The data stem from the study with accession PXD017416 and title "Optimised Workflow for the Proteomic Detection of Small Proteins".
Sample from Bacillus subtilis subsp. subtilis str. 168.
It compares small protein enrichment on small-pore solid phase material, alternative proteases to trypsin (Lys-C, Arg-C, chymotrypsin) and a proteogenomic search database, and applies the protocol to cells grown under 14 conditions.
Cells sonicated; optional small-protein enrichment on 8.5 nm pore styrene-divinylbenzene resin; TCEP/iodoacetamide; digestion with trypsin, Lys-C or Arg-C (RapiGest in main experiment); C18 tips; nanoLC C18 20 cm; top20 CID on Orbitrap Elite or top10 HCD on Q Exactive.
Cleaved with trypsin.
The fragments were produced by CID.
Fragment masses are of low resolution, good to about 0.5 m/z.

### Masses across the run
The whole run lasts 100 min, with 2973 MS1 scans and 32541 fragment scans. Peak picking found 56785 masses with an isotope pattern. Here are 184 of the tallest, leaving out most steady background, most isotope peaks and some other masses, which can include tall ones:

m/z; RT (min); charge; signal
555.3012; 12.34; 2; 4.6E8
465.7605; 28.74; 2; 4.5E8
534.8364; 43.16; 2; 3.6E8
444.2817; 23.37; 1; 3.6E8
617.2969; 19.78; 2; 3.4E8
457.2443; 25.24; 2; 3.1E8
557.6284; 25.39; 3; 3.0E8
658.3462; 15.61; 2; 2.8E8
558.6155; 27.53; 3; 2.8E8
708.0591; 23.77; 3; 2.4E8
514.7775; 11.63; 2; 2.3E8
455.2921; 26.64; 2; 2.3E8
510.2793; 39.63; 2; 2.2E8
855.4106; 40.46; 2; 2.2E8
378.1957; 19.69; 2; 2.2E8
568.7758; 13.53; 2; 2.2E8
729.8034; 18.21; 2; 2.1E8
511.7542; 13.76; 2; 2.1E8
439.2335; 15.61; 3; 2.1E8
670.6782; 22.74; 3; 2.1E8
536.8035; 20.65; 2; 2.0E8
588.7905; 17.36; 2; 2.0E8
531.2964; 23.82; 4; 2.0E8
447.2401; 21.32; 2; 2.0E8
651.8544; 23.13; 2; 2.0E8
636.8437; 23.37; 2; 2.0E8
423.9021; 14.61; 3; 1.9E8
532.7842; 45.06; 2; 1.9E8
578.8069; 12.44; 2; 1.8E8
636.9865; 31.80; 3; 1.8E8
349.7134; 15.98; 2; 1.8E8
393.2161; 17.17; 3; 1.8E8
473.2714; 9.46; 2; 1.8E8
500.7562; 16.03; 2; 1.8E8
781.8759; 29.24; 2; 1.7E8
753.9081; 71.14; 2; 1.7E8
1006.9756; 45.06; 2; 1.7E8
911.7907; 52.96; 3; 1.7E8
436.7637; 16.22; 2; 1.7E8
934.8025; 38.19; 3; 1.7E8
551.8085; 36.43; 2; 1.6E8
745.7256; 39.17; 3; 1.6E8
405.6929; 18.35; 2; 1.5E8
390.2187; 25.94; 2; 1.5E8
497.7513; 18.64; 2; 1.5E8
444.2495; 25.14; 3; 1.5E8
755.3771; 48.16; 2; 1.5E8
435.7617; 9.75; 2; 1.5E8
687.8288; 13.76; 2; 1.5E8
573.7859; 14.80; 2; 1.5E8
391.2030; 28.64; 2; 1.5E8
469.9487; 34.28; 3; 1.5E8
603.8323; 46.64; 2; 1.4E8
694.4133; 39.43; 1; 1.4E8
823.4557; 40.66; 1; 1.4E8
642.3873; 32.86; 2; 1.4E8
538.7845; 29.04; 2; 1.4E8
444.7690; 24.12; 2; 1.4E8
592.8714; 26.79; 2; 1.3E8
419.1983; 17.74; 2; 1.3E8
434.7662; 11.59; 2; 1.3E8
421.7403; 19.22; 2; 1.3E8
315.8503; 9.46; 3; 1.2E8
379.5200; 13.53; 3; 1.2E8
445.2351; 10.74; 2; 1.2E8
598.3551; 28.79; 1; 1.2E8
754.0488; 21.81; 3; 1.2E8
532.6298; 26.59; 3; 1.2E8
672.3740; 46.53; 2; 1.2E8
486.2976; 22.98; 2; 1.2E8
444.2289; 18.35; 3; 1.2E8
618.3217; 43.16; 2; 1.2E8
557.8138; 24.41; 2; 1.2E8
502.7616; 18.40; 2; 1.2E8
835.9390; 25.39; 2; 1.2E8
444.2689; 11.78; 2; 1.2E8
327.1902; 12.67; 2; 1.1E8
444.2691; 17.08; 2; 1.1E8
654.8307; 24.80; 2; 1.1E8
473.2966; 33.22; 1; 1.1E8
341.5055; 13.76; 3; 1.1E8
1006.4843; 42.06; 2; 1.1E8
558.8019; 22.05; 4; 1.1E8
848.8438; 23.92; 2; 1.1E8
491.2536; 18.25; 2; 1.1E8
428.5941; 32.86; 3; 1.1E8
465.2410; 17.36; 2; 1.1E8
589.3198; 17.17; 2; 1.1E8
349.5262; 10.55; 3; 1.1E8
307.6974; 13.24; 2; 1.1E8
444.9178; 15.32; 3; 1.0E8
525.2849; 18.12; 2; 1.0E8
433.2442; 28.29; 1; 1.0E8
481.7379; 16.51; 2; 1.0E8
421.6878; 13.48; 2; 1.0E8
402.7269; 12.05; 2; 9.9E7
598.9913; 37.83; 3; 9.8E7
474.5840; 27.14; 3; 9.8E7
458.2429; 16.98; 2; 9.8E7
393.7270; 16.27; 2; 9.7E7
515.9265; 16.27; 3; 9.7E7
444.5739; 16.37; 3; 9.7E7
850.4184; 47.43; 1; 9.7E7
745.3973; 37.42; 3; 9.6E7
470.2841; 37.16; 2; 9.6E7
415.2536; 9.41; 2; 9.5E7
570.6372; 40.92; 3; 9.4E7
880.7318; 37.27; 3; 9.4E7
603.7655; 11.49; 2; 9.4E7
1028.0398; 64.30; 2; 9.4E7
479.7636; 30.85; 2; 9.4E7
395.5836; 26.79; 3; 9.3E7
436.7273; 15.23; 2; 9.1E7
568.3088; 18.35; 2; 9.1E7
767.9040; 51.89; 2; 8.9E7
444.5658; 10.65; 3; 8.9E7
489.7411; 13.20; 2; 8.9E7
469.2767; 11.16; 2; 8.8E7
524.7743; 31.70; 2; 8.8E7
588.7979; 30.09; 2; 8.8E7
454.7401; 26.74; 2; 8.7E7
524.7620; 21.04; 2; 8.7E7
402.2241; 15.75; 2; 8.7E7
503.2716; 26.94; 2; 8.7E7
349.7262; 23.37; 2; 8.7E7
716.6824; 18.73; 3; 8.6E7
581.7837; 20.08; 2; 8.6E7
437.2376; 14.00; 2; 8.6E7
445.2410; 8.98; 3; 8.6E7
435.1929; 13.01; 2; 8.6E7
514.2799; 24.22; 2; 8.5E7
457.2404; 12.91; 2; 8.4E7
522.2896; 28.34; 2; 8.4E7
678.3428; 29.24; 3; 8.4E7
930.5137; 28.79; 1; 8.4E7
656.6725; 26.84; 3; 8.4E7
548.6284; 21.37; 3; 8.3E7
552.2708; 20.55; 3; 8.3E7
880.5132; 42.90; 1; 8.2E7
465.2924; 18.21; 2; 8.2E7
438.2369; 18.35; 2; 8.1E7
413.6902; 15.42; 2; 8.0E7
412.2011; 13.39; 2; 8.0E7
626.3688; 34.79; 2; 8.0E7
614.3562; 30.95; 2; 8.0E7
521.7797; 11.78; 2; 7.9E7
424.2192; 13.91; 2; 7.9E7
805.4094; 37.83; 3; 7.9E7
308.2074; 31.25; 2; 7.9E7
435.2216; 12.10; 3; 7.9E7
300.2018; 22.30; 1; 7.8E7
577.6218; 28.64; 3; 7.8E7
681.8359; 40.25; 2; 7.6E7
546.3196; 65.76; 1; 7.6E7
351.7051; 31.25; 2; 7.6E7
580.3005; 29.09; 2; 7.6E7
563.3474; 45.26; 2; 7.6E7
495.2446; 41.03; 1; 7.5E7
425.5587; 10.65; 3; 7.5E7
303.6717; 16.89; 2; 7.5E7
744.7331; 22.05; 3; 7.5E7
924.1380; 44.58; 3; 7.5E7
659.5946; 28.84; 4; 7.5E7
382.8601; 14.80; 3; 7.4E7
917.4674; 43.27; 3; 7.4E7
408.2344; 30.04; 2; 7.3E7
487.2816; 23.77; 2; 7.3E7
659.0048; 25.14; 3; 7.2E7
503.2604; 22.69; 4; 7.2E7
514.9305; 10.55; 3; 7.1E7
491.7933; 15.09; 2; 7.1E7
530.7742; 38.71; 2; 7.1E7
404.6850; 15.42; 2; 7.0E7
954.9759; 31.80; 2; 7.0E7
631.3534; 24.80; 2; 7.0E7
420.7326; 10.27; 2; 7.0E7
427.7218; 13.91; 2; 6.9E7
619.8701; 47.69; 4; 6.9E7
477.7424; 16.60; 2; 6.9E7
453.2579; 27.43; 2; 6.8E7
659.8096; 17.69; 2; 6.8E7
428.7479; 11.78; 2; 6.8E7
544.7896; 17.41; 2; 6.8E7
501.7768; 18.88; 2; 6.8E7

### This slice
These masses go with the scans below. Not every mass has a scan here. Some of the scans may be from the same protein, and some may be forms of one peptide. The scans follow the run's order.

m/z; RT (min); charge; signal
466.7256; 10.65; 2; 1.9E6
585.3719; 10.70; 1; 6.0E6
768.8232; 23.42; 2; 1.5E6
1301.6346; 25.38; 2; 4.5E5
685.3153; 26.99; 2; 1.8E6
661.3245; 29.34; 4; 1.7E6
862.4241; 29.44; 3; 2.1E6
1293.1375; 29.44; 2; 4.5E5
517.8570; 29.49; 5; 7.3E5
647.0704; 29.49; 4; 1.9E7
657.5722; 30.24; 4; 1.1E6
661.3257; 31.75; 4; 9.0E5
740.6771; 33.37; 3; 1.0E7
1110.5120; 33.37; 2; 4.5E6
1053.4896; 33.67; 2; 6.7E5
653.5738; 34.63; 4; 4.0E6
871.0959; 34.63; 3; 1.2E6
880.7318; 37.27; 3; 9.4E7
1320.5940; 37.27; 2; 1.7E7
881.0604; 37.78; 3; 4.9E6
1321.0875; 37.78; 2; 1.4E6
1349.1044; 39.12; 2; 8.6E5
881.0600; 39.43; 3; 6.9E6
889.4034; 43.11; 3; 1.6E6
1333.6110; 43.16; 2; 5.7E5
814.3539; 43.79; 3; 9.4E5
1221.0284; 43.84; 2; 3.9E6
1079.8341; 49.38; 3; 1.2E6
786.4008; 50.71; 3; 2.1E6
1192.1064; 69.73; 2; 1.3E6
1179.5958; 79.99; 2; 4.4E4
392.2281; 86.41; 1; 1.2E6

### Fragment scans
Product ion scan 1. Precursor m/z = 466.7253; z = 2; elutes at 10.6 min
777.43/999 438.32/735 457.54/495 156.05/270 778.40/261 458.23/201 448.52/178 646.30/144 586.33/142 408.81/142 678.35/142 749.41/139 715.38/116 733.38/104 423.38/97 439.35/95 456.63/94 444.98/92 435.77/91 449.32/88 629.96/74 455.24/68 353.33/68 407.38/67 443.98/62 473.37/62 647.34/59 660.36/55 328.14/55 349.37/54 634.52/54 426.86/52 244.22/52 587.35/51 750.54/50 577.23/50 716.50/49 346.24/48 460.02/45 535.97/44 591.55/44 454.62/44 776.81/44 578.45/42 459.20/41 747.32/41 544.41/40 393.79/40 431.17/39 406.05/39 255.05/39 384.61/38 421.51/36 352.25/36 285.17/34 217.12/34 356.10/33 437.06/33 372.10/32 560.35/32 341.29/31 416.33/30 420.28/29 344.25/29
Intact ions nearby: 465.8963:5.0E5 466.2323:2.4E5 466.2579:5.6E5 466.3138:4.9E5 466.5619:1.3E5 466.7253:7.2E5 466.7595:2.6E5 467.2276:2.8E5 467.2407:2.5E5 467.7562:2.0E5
Proposed sequence: RGMMTTVH [0.98]
Peaks accounted for: b7 777.43; y1 156.05; b7 iso1 778.40; b6 678.35; a7 749.41; b6-H2O 660.36; b3-NH3 328.14; b5 577.23; y2 255.05; y3 356.10; b5-NH3 560.35

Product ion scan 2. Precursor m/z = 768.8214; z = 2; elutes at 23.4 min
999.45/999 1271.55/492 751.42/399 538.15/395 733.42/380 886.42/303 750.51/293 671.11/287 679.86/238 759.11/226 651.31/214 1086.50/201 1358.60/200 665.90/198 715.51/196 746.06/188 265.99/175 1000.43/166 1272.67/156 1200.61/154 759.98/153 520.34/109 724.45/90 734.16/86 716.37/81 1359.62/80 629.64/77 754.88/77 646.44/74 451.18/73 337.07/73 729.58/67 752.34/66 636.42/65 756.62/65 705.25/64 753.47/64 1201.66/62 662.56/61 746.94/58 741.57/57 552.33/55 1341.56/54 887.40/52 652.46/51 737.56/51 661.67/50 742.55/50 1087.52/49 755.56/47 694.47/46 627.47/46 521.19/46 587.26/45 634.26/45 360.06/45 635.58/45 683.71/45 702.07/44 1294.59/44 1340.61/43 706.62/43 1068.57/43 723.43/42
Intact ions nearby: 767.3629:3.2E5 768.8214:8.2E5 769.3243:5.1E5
Proposed sequence: YDAANHDVISNASC[Carbamidomethyl] [0.99]
Peaks accounted for: b9 999.45; b12 1271.55; y5 538.15; b8 886.42; y7 750.51; b13++ 679.86; y6 651.31; b10 1086.50; b13 1358.60; y2 265.99; b9 iso1 1000.43; b12 iso1 1272.67; b11 1200.61; b13 iso1 1359.62; y4 451.18; y3 337.07; b11 iso1 1201.66; b13-NH3 1341.56; b8 iso1 887.40; y6 iso1 652.46; b10 iso1 1087.52; y6-NH3 634.26; b13-H2O 1340.61; b10-H2O 1068.57

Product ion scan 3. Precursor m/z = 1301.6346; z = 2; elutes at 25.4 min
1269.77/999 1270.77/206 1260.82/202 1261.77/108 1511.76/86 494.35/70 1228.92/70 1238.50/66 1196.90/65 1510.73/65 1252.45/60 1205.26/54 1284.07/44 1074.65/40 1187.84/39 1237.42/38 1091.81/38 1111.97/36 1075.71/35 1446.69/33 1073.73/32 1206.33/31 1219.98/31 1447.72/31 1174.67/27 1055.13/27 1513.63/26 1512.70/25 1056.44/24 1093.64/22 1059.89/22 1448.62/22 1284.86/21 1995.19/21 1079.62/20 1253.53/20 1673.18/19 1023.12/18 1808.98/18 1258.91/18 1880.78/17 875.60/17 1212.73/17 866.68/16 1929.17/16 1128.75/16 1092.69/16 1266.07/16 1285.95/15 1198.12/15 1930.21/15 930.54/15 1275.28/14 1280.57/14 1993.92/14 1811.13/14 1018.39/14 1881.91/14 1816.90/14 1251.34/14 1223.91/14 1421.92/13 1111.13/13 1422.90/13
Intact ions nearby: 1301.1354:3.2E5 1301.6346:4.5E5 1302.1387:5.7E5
Proposed sequence: RGMM[Oxidation]TTVHSYTNDQQILDLPHK via the M+1 peak [0.50]; or RGM[Oxidation]MTTVHSYTNDQQILDLPHK via the M+1 peak [0.25]; or RGM[Oxidation]MTTVHSYTN[Deamidated]DQQILDLPHK [0.10]
Fragments explained for the first candidate: y4 494.35; b13 1510.73; y9-NH3 1074.65; y9 1091.81; y9-NH3 iso1 1075.71; y9-H2O 1073.73; y9 iso1 1092.69

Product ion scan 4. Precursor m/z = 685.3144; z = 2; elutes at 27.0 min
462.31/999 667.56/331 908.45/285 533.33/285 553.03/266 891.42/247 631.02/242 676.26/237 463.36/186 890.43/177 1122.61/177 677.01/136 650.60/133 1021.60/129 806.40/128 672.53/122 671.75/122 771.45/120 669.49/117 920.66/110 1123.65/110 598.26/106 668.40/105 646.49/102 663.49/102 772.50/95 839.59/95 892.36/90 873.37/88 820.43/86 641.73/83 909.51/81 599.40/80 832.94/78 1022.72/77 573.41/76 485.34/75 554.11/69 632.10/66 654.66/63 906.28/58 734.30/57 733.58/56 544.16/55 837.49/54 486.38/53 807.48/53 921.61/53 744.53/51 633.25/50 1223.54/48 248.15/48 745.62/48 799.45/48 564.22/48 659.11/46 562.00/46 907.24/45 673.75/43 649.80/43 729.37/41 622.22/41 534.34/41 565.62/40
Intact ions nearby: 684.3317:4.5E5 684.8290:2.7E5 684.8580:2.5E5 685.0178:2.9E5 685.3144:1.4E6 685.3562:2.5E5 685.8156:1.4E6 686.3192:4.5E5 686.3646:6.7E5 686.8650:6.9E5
Proposed sequence: SC[Carbamidomethyl]TTNC[Carbamidomethyl]LAPFAK [0.99]
Peaks accounted for: y4 462.31; b8 908.45; y5 533.33; y10-H2O++ 553.03; b8-NH3 891.42; parent-H2O++ 676.26; y4 iso1 463.36; b8-H2O 890.43; y10 1122.61; y9 1021.60; y7 806.40; y8 920.66; y10 iso1 1123.65; y6 646.49; b8-NH3 iso1 892.36; b7-NH3 820.43; b8 iso1 909.51; y9 iso1 1022.72; b7 837.49; y7 iso1 807.48; y8 iso1 921.61; b11 1223.54; b2 248.15; b5 564.22; y10++ 562.00; y5 iso1 534.34

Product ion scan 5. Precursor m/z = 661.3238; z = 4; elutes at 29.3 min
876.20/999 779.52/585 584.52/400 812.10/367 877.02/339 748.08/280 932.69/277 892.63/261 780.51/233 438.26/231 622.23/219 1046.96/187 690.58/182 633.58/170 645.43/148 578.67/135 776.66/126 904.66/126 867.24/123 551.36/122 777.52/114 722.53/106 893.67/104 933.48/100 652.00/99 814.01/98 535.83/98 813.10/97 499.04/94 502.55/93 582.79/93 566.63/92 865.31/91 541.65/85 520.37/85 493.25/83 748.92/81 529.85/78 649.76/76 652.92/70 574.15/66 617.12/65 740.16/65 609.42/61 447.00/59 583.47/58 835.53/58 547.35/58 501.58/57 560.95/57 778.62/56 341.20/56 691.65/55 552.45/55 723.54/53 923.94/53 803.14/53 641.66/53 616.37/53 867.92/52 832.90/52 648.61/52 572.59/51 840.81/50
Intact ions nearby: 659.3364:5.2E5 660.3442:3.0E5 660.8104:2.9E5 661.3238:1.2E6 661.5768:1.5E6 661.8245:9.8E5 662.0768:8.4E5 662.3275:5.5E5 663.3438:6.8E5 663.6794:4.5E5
Proposed sequence: RGMMTTVHSYTNDQQILDLPH[Carbamidomethyl]K [0.75]
Peaks accounted for: b15++ 876.20; y6 779.52; b15+++ 584.52; b14++ 812.10; b13++ 748.08; b16++ 932.69; y7 892.63; y6 iso1 780.51; y3 438.26; b12++ 690.58; b11++ 633.58; y4 551.36; y7 iso1 893.67; b10++ 582.79; y14++ 865.31; y12++ 740.16; y7++ 447.00; y2 341.20; y4 iso1 552.45

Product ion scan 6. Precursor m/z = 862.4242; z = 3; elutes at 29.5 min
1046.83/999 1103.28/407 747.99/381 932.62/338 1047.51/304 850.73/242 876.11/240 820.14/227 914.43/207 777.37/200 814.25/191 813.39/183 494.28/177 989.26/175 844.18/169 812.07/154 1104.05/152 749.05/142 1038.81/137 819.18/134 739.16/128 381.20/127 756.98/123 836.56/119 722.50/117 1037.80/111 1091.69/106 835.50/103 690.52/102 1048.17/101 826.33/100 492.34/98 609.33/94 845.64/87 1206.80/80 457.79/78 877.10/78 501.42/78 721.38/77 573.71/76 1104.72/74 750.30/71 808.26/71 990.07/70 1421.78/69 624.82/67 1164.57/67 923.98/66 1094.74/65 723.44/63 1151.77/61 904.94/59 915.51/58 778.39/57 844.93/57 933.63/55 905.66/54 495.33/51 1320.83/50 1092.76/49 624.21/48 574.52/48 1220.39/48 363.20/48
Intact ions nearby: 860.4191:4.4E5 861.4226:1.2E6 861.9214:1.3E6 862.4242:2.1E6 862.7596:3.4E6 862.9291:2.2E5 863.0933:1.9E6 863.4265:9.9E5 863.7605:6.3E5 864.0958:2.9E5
Proposed sequence: RGMMTTVHSYTNDQQILDLPHK [0.99]
Peaks accounted for: b18++ 1046.83; b19++ 1103.28; b13++ 747.99; b16++ 932.62; b15++ 876.11; b8 914.43; b7 777.37; y4 494.28; b17++ 989.26; b14++ 812.07; y3 381.20; y14++ 836.56; y6 722.50; y9 1091.69; y7 835.50; b12++ 690.52; y5 609.33; b8++ 457.79; b9++ 501.42; y12 1421.78; b10 1164.57; y6 iso1 723.44; b20++ 1151.77; y15++ 904.94; b8 iso1 915.51; b7 iso1 778.39; y4 iso1 495.33; y11 1320.83; y9 iso1 1092.76; y3-H2O 363.20

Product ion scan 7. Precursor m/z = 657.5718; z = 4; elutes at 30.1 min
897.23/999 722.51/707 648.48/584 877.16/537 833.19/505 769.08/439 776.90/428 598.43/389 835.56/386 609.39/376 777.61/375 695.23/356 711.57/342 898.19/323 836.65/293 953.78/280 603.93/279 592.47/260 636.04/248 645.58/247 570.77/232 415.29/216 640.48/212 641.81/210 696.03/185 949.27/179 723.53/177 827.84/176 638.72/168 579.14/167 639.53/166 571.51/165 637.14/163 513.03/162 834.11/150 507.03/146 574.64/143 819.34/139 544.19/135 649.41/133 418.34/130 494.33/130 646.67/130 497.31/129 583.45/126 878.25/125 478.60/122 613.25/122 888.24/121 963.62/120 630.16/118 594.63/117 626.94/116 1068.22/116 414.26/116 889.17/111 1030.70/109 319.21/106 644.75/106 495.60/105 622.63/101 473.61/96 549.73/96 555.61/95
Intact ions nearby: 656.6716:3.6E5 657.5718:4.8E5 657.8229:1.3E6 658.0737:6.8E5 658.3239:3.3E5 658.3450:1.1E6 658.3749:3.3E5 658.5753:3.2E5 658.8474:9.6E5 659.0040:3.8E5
Proposed sequence: [Delta:H(2)C(2)]-RGMM[Oxidation]TTVHSYTNDQQILDLPHK [0.40]; or [Delta:H(2)C(2)]-RGM[Oxidation]MTTVHSYTNDQQILDLPHK [0.30]
Fragments explained for the first candidate: b15++ 897.23; y6 722.51; b14++ 833.19; b13++ 769.08; b15+++ 598.43; y7 835.56; y5 609.39; y12++ or b12++ 711.57; b16++ 953.78; y6 iso1 723.53; b7 819.34; y4 494.33; y8 963.62

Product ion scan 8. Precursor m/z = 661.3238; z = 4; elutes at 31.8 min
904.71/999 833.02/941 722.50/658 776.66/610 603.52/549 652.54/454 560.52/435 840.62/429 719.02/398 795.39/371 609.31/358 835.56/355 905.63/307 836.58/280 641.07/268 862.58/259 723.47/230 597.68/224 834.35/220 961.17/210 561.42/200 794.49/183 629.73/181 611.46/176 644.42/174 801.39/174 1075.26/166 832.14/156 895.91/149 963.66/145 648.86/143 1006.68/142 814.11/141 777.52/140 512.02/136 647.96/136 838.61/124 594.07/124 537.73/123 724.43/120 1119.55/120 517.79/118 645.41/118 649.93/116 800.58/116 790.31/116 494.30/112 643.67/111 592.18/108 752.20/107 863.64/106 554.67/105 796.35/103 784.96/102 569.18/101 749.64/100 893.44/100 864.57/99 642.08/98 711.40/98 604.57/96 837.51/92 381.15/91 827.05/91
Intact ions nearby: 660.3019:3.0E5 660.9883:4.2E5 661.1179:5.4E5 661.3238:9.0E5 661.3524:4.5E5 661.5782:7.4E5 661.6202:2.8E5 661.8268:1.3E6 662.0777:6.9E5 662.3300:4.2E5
Proposed sequence: RGMMTTVH[Carbamidomethyl]SYTNDQQILDLPHK [0.40]; or RGMM[Carbamidomethyl]TTVHSYTNDQQILDLPHK [0.10]; or [Carbamidomethyl]-RGMMTTVHSYTNDQQILDLPHK [0.10]; or RGM[Carbamidomethyl]MTTVHSYTNDQQILDLPHK [0.10]
Fragments explained for the first candidate: b15++ 904.71; b21+++ 833.02; y6 722.50; b13++ 776.66; b15+++ 603.52; b14++ 840.62; b12++ 719.02; y5 609.31; y7 835.56; y6 iso1 723.47; b16++ 961.17; b10++ 611.46; b18++ or y18-H2O++ 1075.26; y8 963.66; y4 494.30; y12++ 711.40; y3 381.15

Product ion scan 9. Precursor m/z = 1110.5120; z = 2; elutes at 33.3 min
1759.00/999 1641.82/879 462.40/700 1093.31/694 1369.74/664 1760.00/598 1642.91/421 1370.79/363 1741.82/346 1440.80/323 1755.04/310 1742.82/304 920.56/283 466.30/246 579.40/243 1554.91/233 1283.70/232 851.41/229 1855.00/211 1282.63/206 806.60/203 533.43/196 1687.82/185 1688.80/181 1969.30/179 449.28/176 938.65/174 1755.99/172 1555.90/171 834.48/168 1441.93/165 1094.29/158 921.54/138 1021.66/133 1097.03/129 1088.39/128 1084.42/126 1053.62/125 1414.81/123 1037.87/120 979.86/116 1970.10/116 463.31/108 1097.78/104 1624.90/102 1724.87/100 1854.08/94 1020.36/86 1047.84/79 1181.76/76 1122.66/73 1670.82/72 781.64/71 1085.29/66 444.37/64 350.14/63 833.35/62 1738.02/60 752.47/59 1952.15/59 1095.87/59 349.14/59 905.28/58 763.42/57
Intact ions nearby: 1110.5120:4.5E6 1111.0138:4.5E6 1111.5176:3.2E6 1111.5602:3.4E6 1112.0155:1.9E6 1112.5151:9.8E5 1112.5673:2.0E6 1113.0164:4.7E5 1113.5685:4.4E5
Relative to scan 4, the neutral mass is about 850.40 Da heavier. The peaks in common include that scan's y4, y5, y7, y9 and y10. Shifted by that mass: scan 4's b5 to 1414.81 (b13 here), b7 to 1687.82 (b15 here), b8 to 1759.00 (b16 here).
Proposed sequence: NHDVISNASC[Carbamidomethyl]TTNC[Carbamidomethyl]LAPFAK [0.99]
Peaks accounted for: b16 1759.00; y15 1641.82; y4 462.40; y12 1369.74; b16 iso1 1760.00; y15 iso1 1642.91; y12 iso1 1370.79; b16-NH3 1741.82; y13 1440.80; y16 1755.04; b16-NH3 iso1 1742.82; y8 or b9-H2O 920.56; b4 466.30; b5 579.40; y14 1554.91; b12-NH3 1283.70; b8 851.41; y11 or b12-H2O 1282.63; y7 806.60; y5 533.43; b15 1687.82; b15 iso1 1688.80; b4-NH3 449.28; b9 938.65; y16 iso1 1755.99; y14 iso1 1555.90; b8-NH3 834.48; y13 iso1 1441.93; y9 1021.66; y19++ 1053.62; b13 1414.81; b19++ 1037.87; y4 iso1 463.31; y15-NH3 1624.90; y17 1854.08; b11-H2O 1181.76; y10 1122.66; b15-NH3 1670.82; y4-H2O 444.37; b3-NH3 350.14; y16-NH3 1738.02; a7 752.47; b3-H2O 349.14; b7-NH3 763.42

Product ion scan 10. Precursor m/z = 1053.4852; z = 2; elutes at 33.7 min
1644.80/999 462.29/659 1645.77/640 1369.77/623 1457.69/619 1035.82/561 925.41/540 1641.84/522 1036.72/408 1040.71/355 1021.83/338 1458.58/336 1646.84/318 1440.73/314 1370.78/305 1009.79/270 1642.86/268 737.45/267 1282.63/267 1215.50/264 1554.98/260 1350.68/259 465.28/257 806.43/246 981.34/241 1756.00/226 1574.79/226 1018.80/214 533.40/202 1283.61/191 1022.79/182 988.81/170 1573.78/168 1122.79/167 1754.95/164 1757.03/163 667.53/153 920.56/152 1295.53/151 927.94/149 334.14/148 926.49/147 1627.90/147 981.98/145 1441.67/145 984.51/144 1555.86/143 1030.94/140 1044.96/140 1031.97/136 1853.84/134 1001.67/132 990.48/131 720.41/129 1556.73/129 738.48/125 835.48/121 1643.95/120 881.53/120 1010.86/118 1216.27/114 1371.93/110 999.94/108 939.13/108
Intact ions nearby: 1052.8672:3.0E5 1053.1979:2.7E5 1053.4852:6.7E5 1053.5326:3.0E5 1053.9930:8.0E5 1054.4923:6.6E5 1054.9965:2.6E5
Relative to scan 9, this peptide measures about 114.05 Da lighter. Shared peaks include scan 9's y9, y10, y12, y13, y14, y15, y16 and y17. Shifted by that mass: scan 9's b5 to 465.28 (b4 here), b8 to 737.45 (b7 here), b15 to 1573.78 (b14 here), b16 to 1644.80 (b15 here).
Proposed sequence: HDVISNASC[Carbamidomethyl]TTNC[Carbamidomethyl]LAPFAK [0.99]
Peaks accounted for: b15 1644.80; y4 462.29; b15 iso1 1645.77; y12 1369.77; y15 1641.84; y9 1021.83; y13 1440.73; y12 iso1 1370.78; y15 iso1 1642.86; b7 737.45; y11 or b12-H2O 1282.63; y14 1554.98; b4 465.28; y7 or b8-H2O 806.43; y5 533.40; y9 iso1 1022.79; b14 1573.78; y10 1122.79; y16 1754.95; y8 920.56; b3-H2O 334.14; b15-NH3 1627.90; y13 iso1 1441.67; b9 984.51; y14 iso1 1555.86; y17 1853.84; b7-NH3 720.41; b7 iso1 738.48

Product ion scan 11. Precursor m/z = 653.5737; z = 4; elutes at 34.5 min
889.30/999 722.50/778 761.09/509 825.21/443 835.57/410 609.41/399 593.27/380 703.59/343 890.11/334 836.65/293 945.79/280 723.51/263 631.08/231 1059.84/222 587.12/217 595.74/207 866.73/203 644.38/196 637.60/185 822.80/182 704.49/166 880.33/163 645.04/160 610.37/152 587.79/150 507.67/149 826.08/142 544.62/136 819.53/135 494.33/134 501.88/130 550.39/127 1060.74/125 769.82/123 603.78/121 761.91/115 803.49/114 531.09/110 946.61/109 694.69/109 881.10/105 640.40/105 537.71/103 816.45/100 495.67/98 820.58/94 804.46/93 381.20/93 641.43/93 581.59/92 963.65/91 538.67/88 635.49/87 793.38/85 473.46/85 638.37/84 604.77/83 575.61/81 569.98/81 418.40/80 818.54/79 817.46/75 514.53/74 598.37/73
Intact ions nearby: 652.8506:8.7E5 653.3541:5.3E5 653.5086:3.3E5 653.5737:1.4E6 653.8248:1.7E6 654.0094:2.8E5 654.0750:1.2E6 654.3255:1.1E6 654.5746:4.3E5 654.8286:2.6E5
Compared with scan 6, the neutral mass is about 26.01 Da heavier. Recurring here: that scan's y3, y4, y5, y6 and y7. Shifted by that mass, divided by the ion's charge: that scan's b7 to 803.49, b9++ to 514.53, b12++ to 703.59, b13++ to 761.09, b14++ to 825.21.
Proposed sequence: [Delta:H(2)C(2)]-RGMMTTVHSYTNDQQILDLPHK [0.75]
Peaks accounted for: b15++ 889.30; y6 722.50; b13++ 761.09; b14++ 825.21; y7 835.57; y5 609.41; b15+++ 593.27; b12++ 703.59; y6 iso1 723.51; b18++ 1059.84; y5 iso1 610.37; y4 494.33; b7 803.49; y3 381.20; y8 963.65; y7++ 418.40; y7-NH3 818.54; b9++ 514.53

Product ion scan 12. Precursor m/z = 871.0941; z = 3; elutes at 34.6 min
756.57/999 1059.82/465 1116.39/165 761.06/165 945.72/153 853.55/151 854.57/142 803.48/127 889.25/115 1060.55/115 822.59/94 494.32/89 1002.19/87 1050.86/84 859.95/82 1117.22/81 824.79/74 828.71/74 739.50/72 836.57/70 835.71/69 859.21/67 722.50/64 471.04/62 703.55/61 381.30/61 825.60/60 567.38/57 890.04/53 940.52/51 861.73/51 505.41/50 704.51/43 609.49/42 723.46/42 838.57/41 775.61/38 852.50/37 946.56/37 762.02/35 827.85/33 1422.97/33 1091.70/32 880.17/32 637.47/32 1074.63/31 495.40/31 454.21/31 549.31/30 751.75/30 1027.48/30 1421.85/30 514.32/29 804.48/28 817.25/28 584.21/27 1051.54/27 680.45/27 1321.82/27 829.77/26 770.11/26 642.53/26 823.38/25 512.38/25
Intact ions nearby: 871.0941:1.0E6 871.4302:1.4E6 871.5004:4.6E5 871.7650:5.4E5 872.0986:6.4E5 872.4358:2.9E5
Against scan 6, this peptide measures about 26.01 Da heavier. The peaks in common include that scan's y3, y4, y5, y6, y7, y9, y12 and y14++. Moved by the same mass, divided by the ion's charge: scan 6's b7 to 803.48, b8 to 940.52, b13++ to 761.06, b15++ to 889.25, b17++ to 1002.19.
Proposed sequence: [Delta:H(2)C(2)]-RGMMTTVHSYTNDQQILDLPHK [0.80]
Peaks accounted for: b18++ 1059.82; b19++ 1116.39; b13++ 761.06; b7 803.48; b15++ 889.25; b21+++ 822.59; y4 494.32; b17++ 1002.19; y14++ 836.57; y7 835.71; y6 722.50; y3 381.30; b8 940.52; y5 609.49; y12 iso1 1422.97; y9 1091.70; y9-NH3 1074.63; y4 iso1 495.40; b9 1027.48; y12 1421.85; b7 iso1 804.48

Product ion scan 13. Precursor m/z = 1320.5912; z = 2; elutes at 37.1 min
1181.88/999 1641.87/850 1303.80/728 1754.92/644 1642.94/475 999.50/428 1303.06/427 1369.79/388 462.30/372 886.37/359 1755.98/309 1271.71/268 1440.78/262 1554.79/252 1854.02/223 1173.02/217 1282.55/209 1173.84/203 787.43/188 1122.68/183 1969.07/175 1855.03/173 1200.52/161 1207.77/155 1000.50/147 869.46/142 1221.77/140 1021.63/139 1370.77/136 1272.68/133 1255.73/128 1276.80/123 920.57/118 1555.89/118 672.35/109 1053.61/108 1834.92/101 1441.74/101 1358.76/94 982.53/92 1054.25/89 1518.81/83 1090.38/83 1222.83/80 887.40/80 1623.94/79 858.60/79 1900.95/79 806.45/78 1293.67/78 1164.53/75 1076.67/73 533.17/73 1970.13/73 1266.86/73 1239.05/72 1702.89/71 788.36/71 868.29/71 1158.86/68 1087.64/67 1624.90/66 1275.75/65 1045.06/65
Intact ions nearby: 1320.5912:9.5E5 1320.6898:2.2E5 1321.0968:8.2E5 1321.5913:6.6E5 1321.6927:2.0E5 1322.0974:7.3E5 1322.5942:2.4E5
Against scan 9, the neutral mass is about 420.16 Da heavier. Shared peaks include that scan's y10, y12, y13, y14, y15, y16, y17 and y19++. Moved by the same mass: scan 9's b4 to 886.37 (b8 here), b5 to 999.50 (b9 here), b8 to 1271.71 (b12 here), b9 to 1358.76 (b13 here), b13 to 1834.92 (b17 here).
Proposed sequence: YDAANHDVISNASC[Carbamidomethyl]TTNC[Carbamidomethyl]LAPFAK [0.99]
Peaks accounted for: y22++ 1181.88; y15 1641.87; y16 1754.92; y15 iso1 1642.94; b9 999.50; y12 1369.79; y4 462.30; b8 886.37; y16 iso1 1755.98; b12 1271.71; y13 1440.78; y14 1554.79; y17 1854.02; b7 787.43; y10 1122.68; y18 1969.07; y17 iso1 1855.03; b11 1200.52; b9 iso1 1000.50; b8-NH3 869.46; y9 1021.63; y12 iso1 1370.77; b12 iso1 1272.68; y8 920.57; y14 iso1 1555.89; b6 672.35; y19++ 1053.61; b17 1834.92; y13 iso1 1441.74; b13 1358.76; b9-NH3 982.53; b14 1518.81; b8 iso1 887.40; y15-H2O 1623.94; a8 858.60; y7 806.45; y18 iso1 1970.13; b16-H2O 1702.89; b7 iso1 788.36

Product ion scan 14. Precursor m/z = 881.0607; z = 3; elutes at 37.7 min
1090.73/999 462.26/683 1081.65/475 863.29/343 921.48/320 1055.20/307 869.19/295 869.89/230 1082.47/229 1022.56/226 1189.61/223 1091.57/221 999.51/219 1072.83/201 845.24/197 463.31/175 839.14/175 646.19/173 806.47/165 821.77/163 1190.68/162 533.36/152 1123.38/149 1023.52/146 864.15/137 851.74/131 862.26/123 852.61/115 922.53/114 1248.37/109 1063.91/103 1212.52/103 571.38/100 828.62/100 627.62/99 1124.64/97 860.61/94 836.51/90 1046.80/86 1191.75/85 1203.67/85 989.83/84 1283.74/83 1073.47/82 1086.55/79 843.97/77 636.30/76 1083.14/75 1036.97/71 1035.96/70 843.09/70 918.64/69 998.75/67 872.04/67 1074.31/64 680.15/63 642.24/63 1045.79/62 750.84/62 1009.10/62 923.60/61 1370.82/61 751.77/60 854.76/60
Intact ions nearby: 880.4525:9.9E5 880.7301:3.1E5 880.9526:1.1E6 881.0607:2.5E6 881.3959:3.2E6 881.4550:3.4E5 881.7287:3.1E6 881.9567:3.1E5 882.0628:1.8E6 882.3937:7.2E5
Compared with scan 13, the neutral mass is about 0.99 Da heavier. The peaks in common include that scan's b9, y4 and y7.
Proposed sequence: YDAANHDVISNASC[Carbamidomethyl]TTN[Deamidated]C[Carbamidomethyl]LAPFAK [0.99]
Peaks accounted for: b20++ 1090.73; y4 462.26; b20-H2O++ 1081.65; y8 921.48; b19++ 1055.20; y9 1022.56; b9 999.51; y4 iso1 463.31; y7 806.47; y15++ 821.77; y5 533.36; y9 iso1 1023.52; y8 iso1 922.53; b23++ 1248.37; b22++ 1212.52; b22-H2O++ 1203.67; y11 1283.74; b10 1086.55; b12++ 636.30; b17++ 918.64; y11++ 642.24; b14-H2O++ 750.84

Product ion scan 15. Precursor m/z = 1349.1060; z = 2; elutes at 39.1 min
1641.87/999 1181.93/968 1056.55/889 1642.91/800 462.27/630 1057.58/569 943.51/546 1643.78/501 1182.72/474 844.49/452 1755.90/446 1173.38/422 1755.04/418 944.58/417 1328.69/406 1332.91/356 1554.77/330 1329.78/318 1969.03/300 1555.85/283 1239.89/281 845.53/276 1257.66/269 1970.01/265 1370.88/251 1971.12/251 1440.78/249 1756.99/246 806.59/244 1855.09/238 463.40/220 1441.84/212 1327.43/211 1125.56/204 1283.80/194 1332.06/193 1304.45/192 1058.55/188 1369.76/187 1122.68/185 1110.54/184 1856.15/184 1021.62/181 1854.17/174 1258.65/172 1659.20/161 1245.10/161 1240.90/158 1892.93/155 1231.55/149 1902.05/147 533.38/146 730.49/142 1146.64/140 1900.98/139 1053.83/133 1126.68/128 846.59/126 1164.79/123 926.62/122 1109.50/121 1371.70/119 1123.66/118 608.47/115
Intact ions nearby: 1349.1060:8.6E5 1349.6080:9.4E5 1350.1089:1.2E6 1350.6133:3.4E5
Proposed sequence: [Carbamidomethyl]-YDAANHDVISNASC[Carbamidomethyl]TTNC[Carbamidomethyl]LAPFAK [0.40]; or YD[Carbamidomethyl]AANHDVISNASC[Carbamidomethyl]TTNC[Carbamidomethyl]LAPFAK [0.25]
Fragments explained for the first candidate: y15 1641.87; y22++ 1181.93; b9 1056.55; y15 iso1 1642.91; y4 462.27; b9 iso1 1057.58; b8 943.51; b7 844.49; y16 iso1 1755.90; y16 1755.04; b8 iso1 944.58; b12 1328.69; y14 1554.77; b12 iso1 1329.78; y18 1969.03; y14 iso1 1555.85; b7 iso1 845.53; b11 1257.66; y18 iso1 1970.01; y13 1440.78; y7 806.59; y4 iso1 463.40; y13 iso1 1441.84; b10-H2O 1125.56; y12 1369.76; y10 1122.68; y9 1021.62; b11 iso1 1258.65; y5 533.38; y19++ 1053.83; y10 iso1 1123.66

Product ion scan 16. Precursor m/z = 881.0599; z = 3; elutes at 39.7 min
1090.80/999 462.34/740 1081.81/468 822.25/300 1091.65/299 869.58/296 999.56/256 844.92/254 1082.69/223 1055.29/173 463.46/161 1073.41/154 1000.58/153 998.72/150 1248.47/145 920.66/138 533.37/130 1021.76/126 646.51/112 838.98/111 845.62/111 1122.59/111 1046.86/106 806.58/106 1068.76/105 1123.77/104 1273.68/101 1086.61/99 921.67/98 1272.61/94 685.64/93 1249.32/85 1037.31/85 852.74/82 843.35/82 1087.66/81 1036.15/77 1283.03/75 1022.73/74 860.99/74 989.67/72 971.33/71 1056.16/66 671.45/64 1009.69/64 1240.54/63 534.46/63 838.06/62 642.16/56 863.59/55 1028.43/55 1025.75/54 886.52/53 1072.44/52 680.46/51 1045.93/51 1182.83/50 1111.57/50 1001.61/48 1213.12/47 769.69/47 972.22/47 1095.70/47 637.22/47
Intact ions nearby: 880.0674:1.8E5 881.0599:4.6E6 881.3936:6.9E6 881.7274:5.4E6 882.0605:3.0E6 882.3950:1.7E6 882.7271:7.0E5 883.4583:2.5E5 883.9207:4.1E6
The same precursor as scan 14, but 2 min later. A modification may sit on another residue here, which would move the fragments between the two sites. The peaks in common include that scan's b10, b19++, b20++, b23++, y4, y5, y7 and y15++.
Proposed sequence: YDAANHDVISN[Deamidated]ASC[Carbamidomethyl]TTNC[Carbamidomethyl]LAPFAK [0.80]; or YDAAN[Deamidated]HDVISNASC[Carbamidomethyl]TTNC[Carbamidomethyl]LAPFAK [0.10]
Fragments explained for the first candidate: b20++ 1090.80; y4 462.34; b20-H2O++ 1081.81; y15++ 822.25; b9 999.56; b19++ 1055.29; y4 iso1 463.46; b9 iso1 1000.58; b18++ 998.72; b23++ 1248.47; y8 920.66; y5 533.37; y6 646.51; y10 1122.59; y7 806.58; b10 1086.61; y8 iso1 921.67; b12 1272.61; y12++ 685.64; b10 iso1 1087.66; b13-H2O++ 671.45; b8 886.52; b13++ 680.46

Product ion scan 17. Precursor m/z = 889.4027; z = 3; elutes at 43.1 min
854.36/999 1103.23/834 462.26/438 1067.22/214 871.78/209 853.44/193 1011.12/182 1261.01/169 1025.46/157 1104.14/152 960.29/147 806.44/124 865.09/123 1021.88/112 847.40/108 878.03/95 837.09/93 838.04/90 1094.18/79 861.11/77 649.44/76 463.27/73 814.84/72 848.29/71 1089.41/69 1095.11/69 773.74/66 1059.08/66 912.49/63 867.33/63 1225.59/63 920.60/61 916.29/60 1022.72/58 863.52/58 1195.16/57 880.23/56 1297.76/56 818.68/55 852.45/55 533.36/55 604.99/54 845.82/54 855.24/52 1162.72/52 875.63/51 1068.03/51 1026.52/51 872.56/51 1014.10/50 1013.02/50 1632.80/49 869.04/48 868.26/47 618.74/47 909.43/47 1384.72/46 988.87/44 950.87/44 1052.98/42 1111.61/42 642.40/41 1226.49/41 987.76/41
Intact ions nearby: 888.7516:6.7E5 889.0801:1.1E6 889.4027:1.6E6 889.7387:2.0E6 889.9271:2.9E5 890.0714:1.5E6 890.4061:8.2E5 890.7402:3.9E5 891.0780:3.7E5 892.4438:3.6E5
Relative to scan 13, the neutral mass is about 26.02 Da heavier. Recurring here: scan 13's y4, y7 and y8. Shifted by that mass: that scan's b8 to 912.49, b9 to 1025.46, b12 to 1297.76, b13 to 1384.72.
Proposed sequence: [Delta:H(2)C(2)]-YDAANHDVISNASC[Carbamidomethyl]TTNC[Carbamidomethyl]LAPFAK [0.80]
Peaks accounted for: b20++ 1103.23; y4 462.26; b19++ 1067.22; b18++ 1011.12; b23++ 1261.01; b9 1025.46; y7 806.44; b16-H2O++ 865.09; y16++ 878.03; b12++ 649.44; y4 iso1 463.27; b8 912.49; y8 920.60; b12 1297.76; y5 533.36; b9 iso1 1026.52; b13 1384.72

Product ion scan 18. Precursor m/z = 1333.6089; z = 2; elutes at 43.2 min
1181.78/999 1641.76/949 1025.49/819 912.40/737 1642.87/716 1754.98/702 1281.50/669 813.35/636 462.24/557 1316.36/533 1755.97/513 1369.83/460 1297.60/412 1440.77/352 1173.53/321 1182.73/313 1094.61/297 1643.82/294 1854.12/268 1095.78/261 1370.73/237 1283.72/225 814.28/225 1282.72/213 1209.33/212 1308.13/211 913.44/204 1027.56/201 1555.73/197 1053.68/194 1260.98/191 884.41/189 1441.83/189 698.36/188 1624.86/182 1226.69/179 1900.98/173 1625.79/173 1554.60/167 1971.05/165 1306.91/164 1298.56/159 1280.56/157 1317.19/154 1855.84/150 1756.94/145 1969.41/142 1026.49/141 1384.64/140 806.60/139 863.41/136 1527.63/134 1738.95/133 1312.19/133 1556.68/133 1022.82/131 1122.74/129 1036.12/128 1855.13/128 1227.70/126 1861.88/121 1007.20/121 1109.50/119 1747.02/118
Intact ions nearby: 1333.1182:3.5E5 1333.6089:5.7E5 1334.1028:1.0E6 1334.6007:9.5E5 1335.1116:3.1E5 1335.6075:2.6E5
Against scan 13, the neutral mass is about 26.04 Da heavier. Shared peaks include that scan's y12, y13, y14, y15, y16, y17, y19++ and y22++. Shifted by that mass: scan 13's b6 to 698.36, b7 to 813.35, b8 to 912.40, b9 to 1025.49, b11 to 1226.69.
Proposed sequence: [Delta:H(2)C(2)]-YDAANHDVISNASC[Carbamidomethyl]TTNC[Carbamidomethyl]LAPFAK [0.75]
Peaks accounted for: y22++ 1181.78; y15 1641.76; b9 1025.49; b8 912.40; y15 iso1 1642.87; y16 1754.98; b7 813.35; y4 462.24; y16 iso1 1755.97; y12 1369.83; b12 1297.60; y13 1440.77; b10-H2O 1094.61; y17 1854.12; b10-H2O iso1 1095.78; y12 iso1 1370.73; b7 iso1 814.28; b8 iso1 913.44; y14 iso1 1555.73; y19++ 1053.68; a8 884.41; y13 iso1 1441.83; b6 698.36; b11 1226.69; y14 1554.60; b12 iso1 1298.56; b12-NH3 1280.56; b9 iso1 1026.49; b13 1384.64; y7 806.60; b14-NH3 1527.63; y10 1122.74; y17 iso1 1855.13; b11 iso1 1227.70

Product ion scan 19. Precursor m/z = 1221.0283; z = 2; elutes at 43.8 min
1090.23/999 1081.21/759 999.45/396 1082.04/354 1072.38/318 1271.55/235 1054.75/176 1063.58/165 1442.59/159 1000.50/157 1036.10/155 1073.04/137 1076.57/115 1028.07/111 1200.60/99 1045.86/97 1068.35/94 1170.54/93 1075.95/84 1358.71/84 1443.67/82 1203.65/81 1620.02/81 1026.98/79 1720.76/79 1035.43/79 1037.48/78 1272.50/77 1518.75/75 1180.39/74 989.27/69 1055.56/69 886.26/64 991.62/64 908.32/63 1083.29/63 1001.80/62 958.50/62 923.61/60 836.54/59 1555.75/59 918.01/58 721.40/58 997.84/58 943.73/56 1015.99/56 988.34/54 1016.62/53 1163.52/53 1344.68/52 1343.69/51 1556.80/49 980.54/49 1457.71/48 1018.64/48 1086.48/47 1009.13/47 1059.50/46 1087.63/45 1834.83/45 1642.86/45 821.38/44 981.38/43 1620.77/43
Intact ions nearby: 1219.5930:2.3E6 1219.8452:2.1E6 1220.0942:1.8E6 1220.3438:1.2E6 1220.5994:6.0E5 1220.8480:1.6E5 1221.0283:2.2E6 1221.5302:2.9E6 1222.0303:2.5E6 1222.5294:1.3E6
Against scan 13, the neutral mass is about 199.13 Da lighter. Shared peaks include scan 13's b8, b9, b11, b12, b13, b14 and b17. Shifted by that mass: scan 13's y8 to 721.40 (y6 here), y10 to 923.61 (y8 here), y12 to 1170.54 (y10 here), y15 to 1442.59 (y13 here), y16 to 1555.75 (y14 here).
Proposed sequence: YDAANHDVISNASC[Carbamidomethyl]TTNC[Carbamidomethyl]LAPF [0.99]
Peaks accounted for: b20++ 1090.23; b20-H2O++ 1081.21; b9 999.45; b12 1271.55; b19++ 1054.75; y13 1442.59; b9 iso1 1000.50; y20-H2O++ 1073.04; b11 1200.60; y10 1170.54; b13 1358.71; y13 iso1 1443.67; b16 1720.76; b12 iso1 1272.50; b14 1518.75; b8 886.26; y8 923.61; y14 1555.75; y6 721.40; y14 iso1 1556.80; b10 1086.48; b17 1834.83

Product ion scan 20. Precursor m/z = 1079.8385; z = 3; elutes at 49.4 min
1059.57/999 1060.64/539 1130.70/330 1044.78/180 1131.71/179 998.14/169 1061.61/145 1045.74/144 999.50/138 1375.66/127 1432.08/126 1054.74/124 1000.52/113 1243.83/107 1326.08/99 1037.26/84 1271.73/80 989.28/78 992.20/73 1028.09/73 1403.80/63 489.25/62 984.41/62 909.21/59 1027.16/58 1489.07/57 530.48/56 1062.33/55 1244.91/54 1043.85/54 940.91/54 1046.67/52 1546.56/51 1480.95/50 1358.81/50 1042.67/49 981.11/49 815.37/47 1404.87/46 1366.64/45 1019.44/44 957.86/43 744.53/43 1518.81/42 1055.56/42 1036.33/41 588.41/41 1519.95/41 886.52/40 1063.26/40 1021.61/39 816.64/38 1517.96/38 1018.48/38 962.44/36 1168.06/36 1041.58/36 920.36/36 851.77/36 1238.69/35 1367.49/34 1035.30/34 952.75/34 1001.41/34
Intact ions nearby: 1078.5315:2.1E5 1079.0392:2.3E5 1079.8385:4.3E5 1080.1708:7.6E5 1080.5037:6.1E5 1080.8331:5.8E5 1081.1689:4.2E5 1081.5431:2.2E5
Relative to scan 13, this peptide measures about 597.33 Da heavier. Shared peaks include that scan's b8, b9, b12, b13 and b14. Moved by the same mass: scan 13's y4 to 1059.57 (y9 here), y7 to 1403.80 (y12 here), y8 to 1517.96 (y13 here).
Proposed sequence: YDAANHDVISNASC[Carbamidomethyl]TTNC[Carbamidomethyl]LAPFAK[Formyl]VLNDK [0.90]
Peaks accounted for: y9 1059.57; y9 iso1 1060.64; y10 1130.70; y10 iso1 1131.71; b18++ 998.14; b9 999.50; b26++ 1432.08; b19++ 1054.74; y11 1243.83; b24++ 1326.08; b12 1271.73; y12 1403.80; y4 489.25; y11 iso1 1244.91; b13 1358.81; y7 815.37; y12 iso1 1404.87; y6 744.53; b14 1518.81; y5 588.41; b14 iso1 1519.95; b8 886.52; y13 1517.96; y8 962.44; y9-H2O 1041.58

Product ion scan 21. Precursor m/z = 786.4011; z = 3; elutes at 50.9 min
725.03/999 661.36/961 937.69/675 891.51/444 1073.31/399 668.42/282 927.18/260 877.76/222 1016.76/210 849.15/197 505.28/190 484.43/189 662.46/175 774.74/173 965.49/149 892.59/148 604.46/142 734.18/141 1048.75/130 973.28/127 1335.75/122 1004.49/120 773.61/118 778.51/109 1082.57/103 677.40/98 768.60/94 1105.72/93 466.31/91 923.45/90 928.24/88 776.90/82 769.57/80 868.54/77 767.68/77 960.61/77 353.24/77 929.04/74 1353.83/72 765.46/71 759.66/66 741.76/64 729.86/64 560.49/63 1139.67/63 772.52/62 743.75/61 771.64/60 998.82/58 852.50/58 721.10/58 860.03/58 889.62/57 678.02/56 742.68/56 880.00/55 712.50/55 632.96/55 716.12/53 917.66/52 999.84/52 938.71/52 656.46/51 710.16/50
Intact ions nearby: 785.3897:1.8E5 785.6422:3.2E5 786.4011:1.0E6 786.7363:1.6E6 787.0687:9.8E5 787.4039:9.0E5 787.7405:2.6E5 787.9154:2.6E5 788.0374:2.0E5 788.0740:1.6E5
Proposed sequence: VIISAPANEEDITIVMGVNEDK [0.99]
Peaks accounted for: b14-H2O++ 725.03; y6 661.36; y17++ 937.69; y8 891.51; y20++ 1073.31; b13-H2O++ 668.42; b18++ 927.18; b17++ 877.76; y19++ 1016.76; b16++ 849.15; y4 505.28; b5 484.43; y6 iso1 662.46; b15-H2O++ 774.74; y8 iso1 892.59; y5 604.46; b14++ 734.18; b20++ 1048.75; y18++ 973.28; b13-H2O 1335.75; y9 1004.49; b13++ 677.40; y10 1105.72; b5-H2O 466.31; b17-H2O++ 868.54; b13 1353.83; b11 1139.67; y16-H2O++ 880.00

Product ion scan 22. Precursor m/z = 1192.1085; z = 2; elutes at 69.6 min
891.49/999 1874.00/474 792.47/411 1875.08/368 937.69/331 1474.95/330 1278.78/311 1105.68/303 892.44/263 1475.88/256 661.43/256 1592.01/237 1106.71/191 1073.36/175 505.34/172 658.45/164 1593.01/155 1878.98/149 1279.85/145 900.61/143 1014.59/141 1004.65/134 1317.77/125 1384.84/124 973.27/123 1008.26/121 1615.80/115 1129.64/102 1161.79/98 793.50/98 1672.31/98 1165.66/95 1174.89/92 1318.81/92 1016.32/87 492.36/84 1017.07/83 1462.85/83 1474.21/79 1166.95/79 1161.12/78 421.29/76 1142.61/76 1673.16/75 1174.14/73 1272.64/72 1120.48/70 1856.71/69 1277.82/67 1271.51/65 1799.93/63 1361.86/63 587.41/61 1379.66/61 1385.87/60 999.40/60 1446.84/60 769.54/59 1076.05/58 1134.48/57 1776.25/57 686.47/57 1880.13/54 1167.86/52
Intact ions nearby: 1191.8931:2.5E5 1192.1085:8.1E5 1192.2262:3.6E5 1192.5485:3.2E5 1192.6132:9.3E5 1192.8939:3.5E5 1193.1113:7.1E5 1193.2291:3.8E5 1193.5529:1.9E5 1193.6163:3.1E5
Compared with scan 21, this peptide measures about 26.02 Da heavier. Recurring here: scan 21's y4, y6, y8, y9, y10, y17++, y18++ and y20++. Moved by the same mass: that scan's b11 to 1165.66.
Proposed sequence: [Delta:H(2)C(2)]-VIISAPANEEDITIVMGVNEDK [0.80]
Peaks accounted for: y8 891.49; y17 1874.00; y7 792.47; y17 iso1 1875.08; y17++ 937.69; b14-H2O 1474.95; b12 1278.78; y10 1105.68; y8 iso1 892.44; y6 661.43; b15 1592.01; y10 iso1 1106.71; y20++ 1073.36; y4 505.34; y12-H2O++ 658.45; b15 iso1 1593.01; b18 1878.98; b12 iso1 1279.85; y9 1004.65; y18++ 973.27; y21++ 1129.64; y7 iso1 793.50; b11 1165.66; b5-H2O 492.36; y13 1462.85; b4-H2O 421.29; b13-H2O 1361.86; y5-NH3 587.41; b18 iso1 1880.13

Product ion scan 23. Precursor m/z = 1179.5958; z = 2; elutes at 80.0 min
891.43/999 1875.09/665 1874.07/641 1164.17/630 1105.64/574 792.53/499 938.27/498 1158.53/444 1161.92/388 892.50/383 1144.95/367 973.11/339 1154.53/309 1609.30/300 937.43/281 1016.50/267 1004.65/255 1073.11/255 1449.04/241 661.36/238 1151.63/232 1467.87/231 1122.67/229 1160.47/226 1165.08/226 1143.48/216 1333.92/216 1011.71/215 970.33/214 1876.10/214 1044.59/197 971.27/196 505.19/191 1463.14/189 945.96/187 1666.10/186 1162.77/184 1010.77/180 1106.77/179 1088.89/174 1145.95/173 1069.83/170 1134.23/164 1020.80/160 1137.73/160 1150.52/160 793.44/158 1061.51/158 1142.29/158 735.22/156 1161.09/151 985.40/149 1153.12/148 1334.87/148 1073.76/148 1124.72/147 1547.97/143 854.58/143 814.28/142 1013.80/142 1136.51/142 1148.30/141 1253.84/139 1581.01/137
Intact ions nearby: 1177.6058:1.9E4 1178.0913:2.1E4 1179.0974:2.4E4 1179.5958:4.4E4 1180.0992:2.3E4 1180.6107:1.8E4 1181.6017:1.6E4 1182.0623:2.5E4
Proposed sequence: VIISAPANEEDITIVMGVNEDK via the M+1 peak [0.75]; or VIISAPAN[Deamidated]EEDITIVMGVNEDK [0.10]
Fragments explained for the first candidate: y8 891.43; y17 iso1 1875.09; y17 1874.07; y10 1105.64; y7 792.53; y8 iso1 892.50; y18++ 973.11; y19++ 1016.50; y9 1004.65; y20++ 1073.11; y6 661.36; b11-NH3 1122.67; y12 1333.92; y4 505.19; y10 iso1 1106.77; y7 iso1 793.44; y12 iso1 1334.87; b15-H2O 1547.97

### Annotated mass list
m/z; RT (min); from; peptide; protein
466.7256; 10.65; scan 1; RGMMTTVH; gapA
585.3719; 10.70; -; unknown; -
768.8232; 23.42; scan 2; YDAANHDVISNASC[Carbamidomethyl]; gapA
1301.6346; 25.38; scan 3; RGMM[Oxidation]TTVHSYTNDQQILDLPHK via the M+1 peak (modification uncertain); gapA
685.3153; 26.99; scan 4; SC[Carbamidomethyl]TTNC[Carbamidomethyl]LAPFAK; gapA
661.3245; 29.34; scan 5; RGMMTTVHSYTNDQQILDLPH[Carbamidomethyl]K (uncertain); gapA, if the peptide is right
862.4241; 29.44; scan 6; RGMMTTVHSYTNDQQILDLPHK; gapA
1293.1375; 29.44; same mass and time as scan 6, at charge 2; RGMMTTVHSYTNDQQILDLPHK; gapA
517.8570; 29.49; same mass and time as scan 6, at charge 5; RGMMTTVHSYTNDQQILDLPHK; gapA
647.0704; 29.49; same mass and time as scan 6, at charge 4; RGMMTTVHSYTNDQQILDLPHK; gapA
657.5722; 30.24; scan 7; [Delta:H(2)C(2)]-RGMM[Oxidation]TTVHSYTNDQQILDLPHK (only a guess); gapA, if the peptide is right
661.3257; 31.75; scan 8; RGMMTTVH[Carbamidomethyl]SYTNDQQILDLPHK (only a guess); gapA, if the peptide is right
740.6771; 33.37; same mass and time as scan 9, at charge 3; NHDVISNASC[Carbamidomethyl]TTNC[Carbamidomethyl]LAPFAK; gapA
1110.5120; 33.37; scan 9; NHDVISNASC[Carbamidomethyl]TTNC[Carbamidomethyl]LAPFAK; gapA
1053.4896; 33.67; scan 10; HDVISNASC[Carbamidomethyl]TTNC[Carbamidomethyl]LAPFAK; gapA
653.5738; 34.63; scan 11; [Delta:H(2)C(2)]-RGMMTTVHSYTNDQQILDLPHK (uncertain); gapA, if the peptide is right
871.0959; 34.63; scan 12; [Delta:H(2)C(2)]-RGMMTTVHSYTNDQQILDLPHK (uncertain); gapA, if the peptide is right
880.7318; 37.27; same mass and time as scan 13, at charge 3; YDAANHDVISNASC[Carbamidomethyl]TTNC[Carbamidomethyl]LAPFAK; gapA
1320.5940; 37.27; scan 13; YDAANHDVISNASC[Carbamidomethyl]TTNC[Carbamidomethyl]LAPFAK; gapA
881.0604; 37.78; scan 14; YDAANHDVISNASC[Carbamidomethyl]TTN[Deamidated]C[Carbamidomethyl]LAPFAK; gapA
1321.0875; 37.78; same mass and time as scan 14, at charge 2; YDAANHDVISNASC[Carbamidomethyl]TTN[Deamidated]C[Carbamidomethyl]LAPFAK; gapA
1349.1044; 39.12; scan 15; [Carbamidomethyl]-YDAANHDVISNASC[Carbamidomethyl]TTNC[Carbamidomethyl]LAPFAK (only a guess); gapA, if the peptide is right
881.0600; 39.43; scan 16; YDAANHDVISN[Deamidated]ASC[Carbamidomethyl]TTNC[Carbamidomethyl]LAPFAK (site uncertain); gapA
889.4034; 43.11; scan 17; [Delta:H(2)C(2)]-YDAANHDVISNASC[Carbamidomethyl]TTNC[Carbamidomethyl]LAPFAK (uncertain); gapA, if the peptide is right
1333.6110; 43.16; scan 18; [Delta:H(2)C(2)]-YDAANHDVISNASC[Carbamidomethyl]TTNC[Carbamidomethyl]LAPFAK (uncertain); gapA, if the peptide is right
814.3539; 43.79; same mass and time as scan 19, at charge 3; YDAANHDVISNASC[Carbamidomethyl]TTNC[Carbamidomethyl]LAPF; gapA
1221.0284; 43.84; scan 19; YDAANHDVISNASC[Carbamidomethyl]TTNC[Carbamidomethyl]LAPF; gapA
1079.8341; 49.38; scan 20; YDAANHDVISNASC[Carbamidomethyl]TTNC[Carbamidomethyl]LAPFAK[Formyl]VLNDK; gapA
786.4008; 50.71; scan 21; VIISAPANEEDITIVMGVNEDK; gapA
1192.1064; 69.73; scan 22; [Delta:H(2)C(2)]-VIISAPANEEDITIVMGVNEDK (uncertain); gapA, if the peptide is right
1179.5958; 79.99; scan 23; VIISAPANEEDITIVMGVNEDK via the M+1 peak (uncertain); gapA, if the peptide is right
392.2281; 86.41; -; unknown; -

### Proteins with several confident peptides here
- Scans 1, 2, 3, 4, 6, 9, 10, 13, 14, 16, 19, 20 and 21: 10 peptides of Glyceraldehyde-3-phosphate dehydrogenase 1 (gapA, P09124). These scans cover residues 117-167 and 172-193 of its 335 residues. Scans 5, 7, 8, 11, 12, 15, 17, 18, 22 and 23 may belong here too.